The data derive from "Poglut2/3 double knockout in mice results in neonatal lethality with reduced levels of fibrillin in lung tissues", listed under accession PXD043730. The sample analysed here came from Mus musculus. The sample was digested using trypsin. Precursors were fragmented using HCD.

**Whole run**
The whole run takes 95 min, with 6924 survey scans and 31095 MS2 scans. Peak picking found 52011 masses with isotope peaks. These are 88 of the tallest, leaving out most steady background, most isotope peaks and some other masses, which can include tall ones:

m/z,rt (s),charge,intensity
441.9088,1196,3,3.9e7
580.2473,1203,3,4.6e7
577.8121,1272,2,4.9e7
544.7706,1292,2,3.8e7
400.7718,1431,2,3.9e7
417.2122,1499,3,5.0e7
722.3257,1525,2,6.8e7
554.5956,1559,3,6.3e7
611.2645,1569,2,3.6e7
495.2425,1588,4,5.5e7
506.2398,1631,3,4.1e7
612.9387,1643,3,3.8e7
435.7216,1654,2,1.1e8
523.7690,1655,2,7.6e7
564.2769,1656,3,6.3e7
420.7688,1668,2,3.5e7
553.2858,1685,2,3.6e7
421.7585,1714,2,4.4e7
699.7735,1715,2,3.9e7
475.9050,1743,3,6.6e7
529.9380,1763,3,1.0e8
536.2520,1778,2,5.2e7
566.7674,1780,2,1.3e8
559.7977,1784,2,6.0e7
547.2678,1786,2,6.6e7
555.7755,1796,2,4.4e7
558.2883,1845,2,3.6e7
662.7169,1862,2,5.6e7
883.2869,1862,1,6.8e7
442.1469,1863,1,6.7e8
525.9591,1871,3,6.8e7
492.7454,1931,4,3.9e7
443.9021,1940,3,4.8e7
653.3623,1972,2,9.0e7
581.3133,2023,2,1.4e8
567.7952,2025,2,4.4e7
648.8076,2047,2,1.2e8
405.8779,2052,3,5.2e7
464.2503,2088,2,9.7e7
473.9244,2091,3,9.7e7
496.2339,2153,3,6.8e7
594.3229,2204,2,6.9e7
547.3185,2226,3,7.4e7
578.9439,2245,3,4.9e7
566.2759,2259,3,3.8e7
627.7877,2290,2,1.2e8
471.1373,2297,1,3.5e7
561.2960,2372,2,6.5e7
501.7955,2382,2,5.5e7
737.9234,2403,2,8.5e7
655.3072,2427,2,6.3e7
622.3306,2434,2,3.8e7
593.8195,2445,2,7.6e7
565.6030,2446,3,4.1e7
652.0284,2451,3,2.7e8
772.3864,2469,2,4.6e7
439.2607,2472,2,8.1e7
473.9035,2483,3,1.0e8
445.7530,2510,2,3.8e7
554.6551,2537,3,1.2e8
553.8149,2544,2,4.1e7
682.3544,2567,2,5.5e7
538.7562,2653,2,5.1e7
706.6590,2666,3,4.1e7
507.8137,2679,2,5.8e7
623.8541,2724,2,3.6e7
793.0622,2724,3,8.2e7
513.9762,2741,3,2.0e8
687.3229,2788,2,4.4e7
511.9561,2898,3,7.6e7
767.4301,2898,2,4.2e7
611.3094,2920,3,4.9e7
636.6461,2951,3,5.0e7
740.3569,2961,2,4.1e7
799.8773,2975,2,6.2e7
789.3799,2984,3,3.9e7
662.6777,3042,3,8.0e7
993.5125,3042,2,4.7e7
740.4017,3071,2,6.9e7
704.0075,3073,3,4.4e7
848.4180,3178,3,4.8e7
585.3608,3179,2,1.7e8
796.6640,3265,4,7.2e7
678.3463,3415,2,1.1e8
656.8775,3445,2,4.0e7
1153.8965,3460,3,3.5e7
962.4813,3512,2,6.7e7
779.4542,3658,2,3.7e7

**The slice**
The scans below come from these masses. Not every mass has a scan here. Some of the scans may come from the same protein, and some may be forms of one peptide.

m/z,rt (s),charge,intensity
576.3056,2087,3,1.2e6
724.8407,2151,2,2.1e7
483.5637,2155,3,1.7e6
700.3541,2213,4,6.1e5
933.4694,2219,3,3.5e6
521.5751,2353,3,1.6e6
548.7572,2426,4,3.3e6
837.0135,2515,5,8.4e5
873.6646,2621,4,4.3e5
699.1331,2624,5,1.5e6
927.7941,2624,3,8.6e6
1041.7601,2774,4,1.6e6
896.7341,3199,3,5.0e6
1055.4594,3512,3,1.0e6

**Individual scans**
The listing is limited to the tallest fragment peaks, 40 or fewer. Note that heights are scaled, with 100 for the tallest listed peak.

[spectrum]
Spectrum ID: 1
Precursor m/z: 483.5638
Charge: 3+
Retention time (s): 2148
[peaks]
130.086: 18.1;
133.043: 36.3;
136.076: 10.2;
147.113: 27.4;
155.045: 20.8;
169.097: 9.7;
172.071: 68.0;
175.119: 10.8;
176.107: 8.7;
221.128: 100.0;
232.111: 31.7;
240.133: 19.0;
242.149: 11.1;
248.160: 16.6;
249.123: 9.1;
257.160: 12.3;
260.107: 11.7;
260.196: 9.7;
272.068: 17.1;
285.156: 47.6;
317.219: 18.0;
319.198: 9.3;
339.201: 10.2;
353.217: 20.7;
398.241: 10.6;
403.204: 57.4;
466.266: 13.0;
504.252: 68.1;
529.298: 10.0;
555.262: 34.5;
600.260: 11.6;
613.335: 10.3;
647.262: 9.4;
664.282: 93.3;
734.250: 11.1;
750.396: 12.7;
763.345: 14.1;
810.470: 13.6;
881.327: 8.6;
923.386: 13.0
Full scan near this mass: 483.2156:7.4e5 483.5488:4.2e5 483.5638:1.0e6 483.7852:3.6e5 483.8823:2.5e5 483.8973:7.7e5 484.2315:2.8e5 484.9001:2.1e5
First choice: GNLLQC[+57.0215]VC[+57.0215]TGNGR [near certain, 99%]
From: Fibronectin (Fn1, P11276)
Explained peaks: y1 = 175.119, y4 = 403.204, y5 = 504.252, y6 = 664.282, y7 = 763.345, y8 = 923.386, b2 = 172.071, b3 = 285.156, b4 = 398.241, y6-NH3 = 647.262, b2-NH3 = 155.045, a3 = 257.160, int C[+57.0215]V-CO = 232.111, int LQ = 242.149, int C[+57.0215]V = 260.107, imm C(cam) = 133.043
Probably mixed in: TFDSSC[+57.0215]HFFATK (3+, m/z 483.22): y1 = 147.113, y2 = 248.160, b2 = 249.123, y3 = 319.198, y4 = 466.266, y5 = 613.335, y6 = 750.396

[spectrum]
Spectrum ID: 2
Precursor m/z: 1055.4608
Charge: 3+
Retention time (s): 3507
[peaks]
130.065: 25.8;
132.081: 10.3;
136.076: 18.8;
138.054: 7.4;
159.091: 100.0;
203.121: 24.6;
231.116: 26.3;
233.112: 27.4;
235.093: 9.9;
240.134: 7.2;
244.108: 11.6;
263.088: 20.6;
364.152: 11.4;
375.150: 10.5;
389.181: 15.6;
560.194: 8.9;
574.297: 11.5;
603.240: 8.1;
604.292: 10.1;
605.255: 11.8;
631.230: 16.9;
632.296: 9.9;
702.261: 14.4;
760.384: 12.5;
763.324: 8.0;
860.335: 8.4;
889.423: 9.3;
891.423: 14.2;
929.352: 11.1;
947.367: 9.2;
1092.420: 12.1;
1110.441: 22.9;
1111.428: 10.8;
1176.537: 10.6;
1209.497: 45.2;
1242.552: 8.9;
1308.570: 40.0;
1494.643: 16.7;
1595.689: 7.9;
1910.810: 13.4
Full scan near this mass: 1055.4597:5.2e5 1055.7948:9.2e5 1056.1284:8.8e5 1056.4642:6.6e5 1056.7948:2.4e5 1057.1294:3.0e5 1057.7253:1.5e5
First choice: C[+57.0215]FDHAAGTSYVVGETWEKPYQGWMMVD [near certain, 99%]
From: Fibronectin (Fn1, P11276)
Explained peaks: y2 = 233.112, y3 = 364.152, b4 = 560.194, b5 = 631.230, b6 = 702.261, b8 = 860.335, b9 = 947.367, b10 = 1110.441, b11 = 1209.497, b11(2+) = 605.255, b12 = 1308.570, b14 = 1494.643, b15 = 1595.689, b17 = 1910.810, b22(2+) = 1242.552, b9-H2O = 929.352, b10-H2O = 1092.420, int MV-CO = 203.121, int MV = 231.116, int MM-CO = 235.093, int GW = 244.108, int MM = 263.088, int GWM = 375.150, int PYQ = 389.181, int PYQGWM = 763.324, imm Y = 136.076, imm W = 159.091

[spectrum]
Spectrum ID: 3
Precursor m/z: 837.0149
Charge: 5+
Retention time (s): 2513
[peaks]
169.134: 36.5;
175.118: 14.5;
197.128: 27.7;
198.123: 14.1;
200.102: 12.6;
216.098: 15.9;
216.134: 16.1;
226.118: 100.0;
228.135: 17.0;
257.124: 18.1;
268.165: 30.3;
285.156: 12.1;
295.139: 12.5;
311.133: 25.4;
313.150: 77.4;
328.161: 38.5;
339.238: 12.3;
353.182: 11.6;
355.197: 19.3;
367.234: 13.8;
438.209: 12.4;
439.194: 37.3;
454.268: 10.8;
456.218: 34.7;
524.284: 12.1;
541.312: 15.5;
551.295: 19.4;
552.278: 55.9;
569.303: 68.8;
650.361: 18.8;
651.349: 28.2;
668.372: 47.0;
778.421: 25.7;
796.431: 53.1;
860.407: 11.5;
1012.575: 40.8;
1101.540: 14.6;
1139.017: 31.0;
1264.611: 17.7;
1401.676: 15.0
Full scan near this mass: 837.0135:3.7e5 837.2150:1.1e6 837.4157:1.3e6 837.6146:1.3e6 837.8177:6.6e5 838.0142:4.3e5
First choice: QAQQIVQPQSPVAVSQSKPGC[+57.0215]FDNGKHYQINQQWER [very likely, 90%]
From: Fibronectin (Fn1, P11276)
Explained peaks: y1 = 175.118, y6 = 860.407, y8 = 1101.540, y9 = 1264.611, y10 = 1401.676, y18(2+) = 1139.017, b2 = 200.102, b3 = 328.161, b4 = 456.218, b5 = 569.303, b6 = 668.372, b7 = 796.431, b3-NH3 = 311.133, b4-H2O = 438.209, b4-NH3 = 439.194, b5-H2O = 551.295, b5-NH3 = 552.278, b6-H2O = 650.361, b6-NH3 = 651.349, b7-H2O = 778.421, a5 = 541.312, int PV-CO = 169.134, int PV = 197.128, int QP-CO = 198.123, int QS = 216.098, int SK = 216.134, int QP = 226.118, int VQ = 228.135, int QQ = 257.124, int PVA = 268.165, int PQS-H2O = 295.139, int PQS = 313.150, int SPVA = 355.197, int PVAV = 367.234, int PVAVS = 454.268

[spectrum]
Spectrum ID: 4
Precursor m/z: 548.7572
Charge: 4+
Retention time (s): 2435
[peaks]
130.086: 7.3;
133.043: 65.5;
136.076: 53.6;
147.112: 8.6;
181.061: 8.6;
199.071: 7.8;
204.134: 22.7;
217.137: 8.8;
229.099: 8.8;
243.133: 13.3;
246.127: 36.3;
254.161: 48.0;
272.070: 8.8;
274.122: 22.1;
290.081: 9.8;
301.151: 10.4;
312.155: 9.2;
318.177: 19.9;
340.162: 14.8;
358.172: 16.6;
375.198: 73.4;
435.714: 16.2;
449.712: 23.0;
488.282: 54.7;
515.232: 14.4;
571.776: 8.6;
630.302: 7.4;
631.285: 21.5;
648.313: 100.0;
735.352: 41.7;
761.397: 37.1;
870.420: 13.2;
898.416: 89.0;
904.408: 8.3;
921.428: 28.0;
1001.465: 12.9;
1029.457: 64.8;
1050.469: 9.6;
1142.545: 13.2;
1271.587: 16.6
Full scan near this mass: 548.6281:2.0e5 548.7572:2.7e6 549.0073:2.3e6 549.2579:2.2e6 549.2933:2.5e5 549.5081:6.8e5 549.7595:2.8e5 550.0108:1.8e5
First choice: RPHETGGYMLEC[+57.0215]LC[+57.0215]LGNGK [near certain, 99%]
From: Fibronectin (Fn1, P11276)
Explained peaks: y1 = 147.112, y2 = 204.134, y3 = 318.177, y4 = 375.198, y5 = 488.282, y6 = 648.313, y7 = 761.397, y8 = 921.428, y9 = 1050.469, b2 = 254.161, b7 = 735.352, b8 = 898.416, b8(2+) = 449.712, b9 = 1029.457, b9(2+) = 515.232, b10 = 1142.545, b10(2+) = 571.776, b11 = 1271.587, y1-NH3 = 130.086, y3-NH3 = 301.151, y4-NH3 = 358.172, y6-NH3 = 631.285, y8-NH3 = 904.408, a8 = 870.420, a9 = 1001.465, int LE = 243.133, int C[+57.0215]L-CO = 246.127, int EC[+57.0215]-H2O = 272.070, int C[+57.0215]L = 274.122, int EC[+57.0215] = 290.081, imm C(cam) = 133.043, imm Y = 136.076

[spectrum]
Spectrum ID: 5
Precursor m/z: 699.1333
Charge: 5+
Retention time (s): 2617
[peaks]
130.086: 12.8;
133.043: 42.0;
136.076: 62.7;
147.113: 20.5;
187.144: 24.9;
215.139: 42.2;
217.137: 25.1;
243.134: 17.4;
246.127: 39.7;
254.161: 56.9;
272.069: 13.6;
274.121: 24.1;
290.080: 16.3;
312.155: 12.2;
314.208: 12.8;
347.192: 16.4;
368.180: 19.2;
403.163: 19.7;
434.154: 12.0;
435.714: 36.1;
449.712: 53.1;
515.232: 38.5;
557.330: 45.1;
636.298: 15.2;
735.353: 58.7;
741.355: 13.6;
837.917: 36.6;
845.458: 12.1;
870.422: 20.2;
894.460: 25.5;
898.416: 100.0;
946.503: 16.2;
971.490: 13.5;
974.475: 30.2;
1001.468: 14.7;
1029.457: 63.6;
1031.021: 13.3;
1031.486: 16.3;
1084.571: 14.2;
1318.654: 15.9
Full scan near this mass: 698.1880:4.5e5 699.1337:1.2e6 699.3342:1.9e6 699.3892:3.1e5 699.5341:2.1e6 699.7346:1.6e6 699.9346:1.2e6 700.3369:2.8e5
Against scan 4, the neutral mass is about 1299.63 Da heavier. Recurring here: that scan's b2, b7, b8, b8(2+), b9, b9(2+) and y1.
First choice: RPHETGGYMLEC[+57.0215]LC[+57.0215]LGNGKGEWTC[+57.0215]KPIAEK [near certain, 99%]
From: Fibronectin (Fn1, P11276)
Explained peaks: y1 = 147.113, y3 = 347.192, y5 = 557.330, y7 = 845.458, y8 = 946.503, y11 = 1318.654, y15(2+) = 837.917, y16(2+) = 894.460, y17(2+) = 974.475, y18(2+) = 1031.021, b2 = 254.161, b7 = 735.353, b7(2+) = 368.180, b8 = 898.416, b8(2+) = 449.712, b9 = 1029.457, b9(2+) = 515.232, b11(2+) = 636.298, y1-NH3 = 130.086, a8 = 870.422, a9 = 1001.468, int LE-CO = 215.139, int LE = 243.134, int C[+57.0215]L-CO = 246.127, int EC[+57.0215]-H2O = 272.069, int C[+57.0215]L = 274.121, int EC[+57.0215] = 290.080, int LEC[+57.0215] = 403.163, int C[+57.0215]LC[+57.0215] = 434.154, imm C(cam) = 133.043, imm Y = 136.076

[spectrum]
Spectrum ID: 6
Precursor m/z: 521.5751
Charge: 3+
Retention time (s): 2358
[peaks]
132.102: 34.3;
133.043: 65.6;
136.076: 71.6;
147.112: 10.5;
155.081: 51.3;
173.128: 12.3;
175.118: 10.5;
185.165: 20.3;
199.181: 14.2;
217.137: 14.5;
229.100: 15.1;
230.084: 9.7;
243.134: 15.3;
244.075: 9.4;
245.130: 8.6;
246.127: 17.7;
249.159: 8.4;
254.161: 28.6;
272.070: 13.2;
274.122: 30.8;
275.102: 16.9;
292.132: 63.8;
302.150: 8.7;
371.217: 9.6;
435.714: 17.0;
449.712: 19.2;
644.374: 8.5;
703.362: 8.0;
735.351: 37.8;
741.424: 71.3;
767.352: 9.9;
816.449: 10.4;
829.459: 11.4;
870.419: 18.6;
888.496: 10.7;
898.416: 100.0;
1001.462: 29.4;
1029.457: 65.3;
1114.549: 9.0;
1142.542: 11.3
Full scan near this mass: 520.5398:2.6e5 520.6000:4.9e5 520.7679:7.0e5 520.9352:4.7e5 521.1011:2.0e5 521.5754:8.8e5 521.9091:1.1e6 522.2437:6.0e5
Against scan 4, this peptide measures about 629.30 Da lighter. Shared peaks include scan 4's b2, b7, b8, b8(2+), b9 and b10. Shifted by that mass: that scan's y7 to 132.102 (y1 here), y8 to 292.132 (y2 here).
First choice: RPHETGGYMLEC[+57.0215]L [near certain, 99%]
From: Fibronectin (Fn1, P11276)
Explained peaks: y1 = 132.102, y2 = 292.132, b2 = 254.161, b7 = 735.351, b8 = 898.416, b8(2+) = 449.712, b9 = 1029.457, b10 = 1142.542, y2-H2O = 274.122, b5-H2O(2+) = 302.150, a8 = 870.419, a9 = 1001.462, a10 = 1114.549, int ML-CO = 217.137, int LE = 243.134, int ML = 245.130, imm C(cam) = 133.043, imm Y = 136.076

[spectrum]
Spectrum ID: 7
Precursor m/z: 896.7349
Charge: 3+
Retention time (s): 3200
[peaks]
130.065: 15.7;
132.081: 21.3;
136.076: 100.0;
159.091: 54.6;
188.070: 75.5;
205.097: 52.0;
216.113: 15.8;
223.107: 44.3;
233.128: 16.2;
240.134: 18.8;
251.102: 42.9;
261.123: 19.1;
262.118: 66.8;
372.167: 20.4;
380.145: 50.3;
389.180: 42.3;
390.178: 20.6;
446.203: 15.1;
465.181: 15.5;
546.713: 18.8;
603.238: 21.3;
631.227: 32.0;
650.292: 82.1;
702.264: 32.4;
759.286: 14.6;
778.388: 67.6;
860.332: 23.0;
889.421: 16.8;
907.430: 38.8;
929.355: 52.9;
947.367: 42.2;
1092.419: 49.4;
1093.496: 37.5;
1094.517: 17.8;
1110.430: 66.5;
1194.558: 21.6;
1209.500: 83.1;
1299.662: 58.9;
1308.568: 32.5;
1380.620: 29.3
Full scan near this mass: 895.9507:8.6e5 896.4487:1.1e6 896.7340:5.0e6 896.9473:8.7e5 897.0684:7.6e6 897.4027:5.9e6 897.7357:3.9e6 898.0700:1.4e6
Against scan 2, the neutral mass is about 476.18 Da lighter. Recurring here: scan 2's b5, b6, b8, b9, b10, b11 and b12.
First choice: C[+57.0215]FDHAAGTSYVVGETWEKPYQGW [near certain, 99%]
From: Fibronectin (Fn1, P11276)
Explained peaks: y1 = 205.097, y2 = 262.118, y3 = 390.178, y5 = 650.292, y6 = 778.388, y7 = 907.430, y9 = 1194.558, y11 = 1380.620, b5 = 631.227, b6 = 702.264, b7 = 759.286, b7(2+) = 380.145, b8 = 860.332, b9 = 947.367, b10 = 1110.430, b11 = 1209.500, b12 = 1308.568, y3-H2O = 372.167, y7-H2O = 889.421, b9-H2O = 929.355, b9-H2O(2+) = 465.181, b10-H2O = 1092.419, b10-H2O(2+) = 546.713, a5 = 603.238, int SY-CO = 223.107, int PY-CO = 233.128, int SY = 251.102, int PY = 261.123, int PYQ = 389.180, int PYQG = 446.203, imm Y = 136.076, imm W = 159.091

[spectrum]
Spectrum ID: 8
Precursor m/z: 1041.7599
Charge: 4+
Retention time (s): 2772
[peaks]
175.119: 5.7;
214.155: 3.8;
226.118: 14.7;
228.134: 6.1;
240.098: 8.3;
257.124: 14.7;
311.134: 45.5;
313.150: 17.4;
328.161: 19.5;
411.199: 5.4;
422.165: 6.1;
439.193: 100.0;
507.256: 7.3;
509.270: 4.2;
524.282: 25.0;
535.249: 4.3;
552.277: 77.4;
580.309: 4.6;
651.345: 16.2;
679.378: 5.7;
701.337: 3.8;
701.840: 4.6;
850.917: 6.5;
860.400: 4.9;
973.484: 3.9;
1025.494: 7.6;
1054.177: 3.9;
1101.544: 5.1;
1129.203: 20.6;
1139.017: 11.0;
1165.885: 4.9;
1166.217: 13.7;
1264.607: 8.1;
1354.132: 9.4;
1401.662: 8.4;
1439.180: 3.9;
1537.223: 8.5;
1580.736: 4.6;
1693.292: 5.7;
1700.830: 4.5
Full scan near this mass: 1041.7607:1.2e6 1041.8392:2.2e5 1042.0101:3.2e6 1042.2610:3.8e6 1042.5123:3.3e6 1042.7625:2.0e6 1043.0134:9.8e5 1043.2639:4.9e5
Relative to scan 3, this peptide measures about 17.03 Da lighter. The peaks in common include that scan's y1, y6, y8, y9, y10 and y18(2+). Moved by the same mass: that scan's b3 to 311.134, b4 to 439.193, b5 to 552.277, b6 to 651.345.
First choice: [-17.0265]-QAQQIVQPQSPVAVSQSKPGC[+57.0215]FDNGKHYQINQQWER [very likely, 90%]
From: Fibronectin (Fn1, P11276)
Explained peaks: y1 = 175.119, y6 = 860.400, y7 = 973.484, y8 = 1101.544, y9 = 1264.607, y10 = 1401.662, y10(2+) = 701.337, y13 = 1700.830, y13(2+) = 850.917, y18(2+) = 1139.017, y22(2+) = 1354.132, y24(2+) = 1439.180, y26(2+) = 1537.223, y27(2+) = 1580.736, y27(3+) = 1054.177, y29(2+) = 1693.292, y29(3+) = 1129.203, b3 = 311.134, b4 = 439.193, b5 = 552.277, b6 = 651.345, b4-NH3 = 422.165, b5-NH3 = 535.249, a4 = 411.199, a5 = 524.282, int QP = 226.118, int VQ = 228.134, int QQ = 257.124, int PQS = 313.150, int AQQ = 328.161, int PQSPV = 509.270, int PQSPVA = 580.309, y10(2+) iso1 = 701.840

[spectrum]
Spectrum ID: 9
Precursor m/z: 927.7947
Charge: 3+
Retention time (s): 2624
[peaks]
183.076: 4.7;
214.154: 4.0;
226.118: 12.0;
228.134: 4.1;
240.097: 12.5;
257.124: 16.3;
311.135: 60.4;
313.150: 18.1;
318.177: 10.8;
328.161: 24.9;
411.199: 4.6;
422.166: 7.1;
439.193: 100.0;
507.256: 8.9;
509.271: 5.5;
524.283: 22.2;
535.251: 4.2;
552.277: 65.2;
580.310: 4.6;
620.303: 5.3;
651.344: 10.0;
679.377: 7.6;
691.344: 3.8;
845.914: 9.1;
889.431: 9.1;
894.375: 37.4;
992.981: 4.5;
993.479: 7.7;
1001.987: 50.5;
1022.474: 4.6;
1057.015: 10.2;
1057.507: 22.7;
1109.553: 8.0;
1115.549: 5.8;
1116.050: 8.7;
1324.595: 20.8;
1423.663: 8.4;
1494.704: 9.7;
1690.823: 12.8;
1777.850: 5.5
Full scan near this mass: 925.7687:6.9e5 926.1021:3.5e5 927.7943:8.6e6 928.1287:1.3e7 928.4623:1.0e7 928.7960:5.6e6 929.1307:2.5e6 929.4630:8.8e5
Against scan 8, this peptide measures about 1382.65 Da lighter. Shared peaks include that scan's b3, b4, b5 and b6. Moved by the same mass, divided by the ion's charge: that scan's y13 to 318.177 (y3 here), y26(2+) to 845.914 (y16(2+) here), y27(2+) to 889.431 (y17(2+) here), y29(2+) to 1001.987 (y19(2+) here).
First choice: [-17.0265]-QAQQIVQPQSPVAVSQSKPGC[+57.0215]FDNGK [near certain, 99%]
From: Fibronectin (Fn1, P11276)
Explained peaks: y3 = 318.177, y8 = 894.375, y9 = 1022.474, y12 = 1324.595, y13 = 1423.663, y14 = 1494.704, y16 = 1690.823, y16(2+) = 845.914, y17 = 1777.850, y17(2+) = 889.431, y19(2+) = 1001.987, y21(2+) = 1115.549, b2 = 183.076, b3 = 311.135, b4 = 439.193, b5 = 552.277, b6 = 651.344, y19-H2O(2+) = 992.981, y19-NH3(2+) = 993.479, y20-H2O(2+) = 1057.015, y20-NH3(2+) = 1057.507, b4-NH3 = 422.166, b5-NH3 = 535.251, a4 = 411.199, a5 = 524.283, int QP = 226.118, int VQ = 228.134, int QQ = 257.124, int PQS = 313.150, int AQQ = 328.161, int PQSPV = 509.271, int PQSPVA = 580.310, y21(2+) iso1 = 1116.050

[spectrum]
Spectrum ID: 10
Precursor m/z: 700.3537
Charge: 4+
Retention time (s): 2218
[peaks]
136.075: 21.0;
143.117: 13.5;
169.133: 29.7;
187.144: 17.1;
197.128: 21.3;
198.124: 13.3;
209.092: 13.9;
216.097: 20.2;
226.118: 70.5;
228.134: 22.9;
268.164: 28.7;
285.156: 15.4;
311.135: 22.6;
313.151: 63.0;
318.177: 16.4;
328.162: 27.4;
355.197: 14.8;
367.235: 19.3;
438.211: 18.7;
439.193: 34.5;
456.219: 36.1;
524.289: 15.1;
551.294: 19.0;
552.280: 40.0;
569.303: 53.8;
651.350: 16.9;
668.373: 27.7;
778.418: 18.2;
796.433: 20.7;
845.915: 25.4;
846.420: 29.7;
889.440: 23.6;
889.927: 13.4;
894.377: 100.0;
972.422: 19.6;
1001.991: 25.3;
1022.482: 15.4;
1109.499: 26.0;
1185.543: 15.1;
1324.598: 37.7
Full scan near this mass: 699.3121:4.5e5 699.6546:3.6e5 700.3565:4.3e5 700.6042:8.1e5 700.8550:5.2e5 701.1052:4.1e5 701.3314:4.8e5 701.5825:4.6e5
Against scan 9, the neutral mass is about 17.02 Da heavier. The peaks in common include scan 9's y3, y8, y9, y12, y16(2+), y17(2+) and y19(2+). Moved by the same mass: that scan's b3 to 328.162, b4 to 456.219, b5 to 569.303, b6 to 668.373.
First choice: QAQQIVQPQSPVAVSQSKPGC[+57.0215]FDNGK [very likely, 90%]
From: Fibronectin (Fn1, P11276)
Explained peaks: y3 = 318.177, y8 = 894.377, y9 = 1022.482, y10 = 1109.499, y12 = 1324.598, y16(2+) = 845.915, y17(2+) = 889.440, y19(2+) = 1001.991, b3 = 328.162, b4 = 456.219, b5 = 569.303, b6 = 668.373, b7 = 796.433, b3-NH3 = 311.135, b4-H2O = 438.211, b4-NH3 = 439.193, b5-H2O = 551.294, b5-NH3 = 552.280, b6-NH3 = 651.350, b7-H2O = 778.418, int PV-CO = 169.133, int PV = 197.128, int QP-CO = 198.124, int QS = 216.097, int QP = 226.118, int VQ = 228.134, int PVA = 268.164, int PQS = 313.151, int SPVA = 355.197, int PVAV = 367.235, y16(2+) iso1 = 846.420

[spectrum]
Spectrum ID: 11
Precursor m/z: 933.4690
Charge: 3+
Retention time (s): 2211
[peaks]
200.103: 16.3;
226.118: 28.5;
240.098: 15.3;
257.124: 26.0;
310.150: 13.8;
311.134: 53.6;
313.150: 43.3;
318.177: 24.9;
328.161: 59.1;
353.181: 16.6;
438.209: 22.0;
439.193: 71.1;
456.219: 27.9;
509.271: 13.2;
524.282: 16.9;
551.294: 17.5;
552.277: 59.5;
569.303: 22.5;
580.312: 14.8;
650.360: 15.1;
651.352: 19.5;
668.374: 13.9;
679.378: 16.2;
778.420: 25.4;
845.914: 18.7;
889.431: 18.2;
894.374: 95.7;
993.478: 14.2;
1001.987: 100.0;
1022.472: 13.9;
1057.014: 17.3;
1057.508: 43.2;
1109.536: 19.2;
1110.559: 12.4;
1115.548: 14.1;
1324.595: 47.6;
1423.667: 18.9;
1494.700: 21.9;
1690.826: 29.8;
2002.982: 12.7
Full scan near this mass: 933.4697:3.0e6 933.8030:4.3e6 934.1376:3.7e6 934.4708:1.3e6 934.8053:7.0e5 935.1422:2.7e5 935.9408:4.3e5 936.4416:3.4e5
The same neutral mass as scan 10, in a different charge state and at about the same time. The peaks in common include that scan's b6, y3, y8, y9, y12, y16(2+), y17(2+) and y19(2+).
First choice: QAQQIVQPQSPVAVSQSKPGC[+57.0215]FDNGK [near certain, 99%]
From: Fibronectin (Fn1, P11276)
Explained peaks: y3 = 318.177, y8 = 894.374, y9 = 1022.472, y12 = 1324.595, y13 = 1423.667, y14 = 1494.700, y16 = 1690.826, y16(2+) = 845.914, y17(2+) = 889.431, y19 = 2002.982, y19(2+) = 1001.987, y21(2+) = 1115.548, b2 = 200.103, b3 = 328.161, b4 = 456.219, b5 = 569.303, b6 = 668.374, y19-NH3(2+) = 993.478, y20-H2O(2+) = 1057.014, y20-NH3(2+) = 1057.508, b3-H2O = 310.150, b3-NH3 = 311.134, b4-H2O = 438.209, b4-NH3 = 439.193, b5-H2O = 551.294, b5-NH3 = 552.277, b6-H2O = 650.360, b6-NH3 = 651.352, b7-H2O = 778.420, int QP = 226.118, int QQ = 257.124, int PQS = 313.150, int PQSPV = 509.271, int PQSPVA = 580.312

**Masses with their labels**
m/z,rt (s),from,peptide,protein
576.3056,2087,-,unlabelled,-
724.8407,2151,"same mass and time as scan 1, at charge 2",GNLLQC[+57.0215]VC[+57.0215]TGNGR,Fn1
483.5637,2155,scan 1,GNLLQC[+57.0215]VC[+57.0215]TGNGR,Fn1
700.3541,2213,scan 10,QAQQIVQPQSPVAVSQSKPGC[+57.0215]FDNGK,Fn1
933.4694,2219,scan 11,QAQQIVQPQSPVAVSQSKPGC[+57.0215]FDNGK,Fn1
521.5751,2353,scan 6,RPHETGGYMLEC[+57.0215]L,Fn1
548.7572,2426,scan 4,RPHETGGYMLEC[+57.0215]LC[+57.0215]LGNGK,Fn1
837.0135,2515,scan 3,QAQQIVQPQSPVAVSQSKPGC[+57.0215]FDNGKHYQINQQWER,Fn1
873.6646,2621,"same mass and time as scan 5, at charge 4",RPHETGGYMLEC[+57.0215]LC[+57.0215]LGNGKGEWTC[+57.0215]KPIAEK,Fn1
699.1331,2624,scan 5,RPHETGGYMLEC[+57.0215]LC[+57.0215]LGNGKGEWTC[+57.0215]KPIAEK,Fn1
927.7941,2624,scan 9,[-17.0265]-QAQQIVQPQSPVAVSQSKPGC[+57.0215]FDNGK,Fn1
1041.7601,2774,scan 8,[-17.0265]-QAQQIVQPQSPVAVSQSKPGC[+57.0215]FDNGKHYQINQQWER,Fn1
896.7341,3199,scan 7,C[+57.0215]FDHAAGTSYVVGETWEKPYQGW,Fn1
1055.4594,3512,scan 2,C[+57.0215]FDHAAGTSYVVGETWEKPYQGWMMVD,Fn1

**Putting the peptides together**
- Scans 1, 2, 3, 4, 5, 6, 7, 8, 9, 10 and 11: 8 peptides of Fibronectin (Fn1, P11276). These scans cover residues 33-68, 157-213 and 254-266 of its 2477 residues.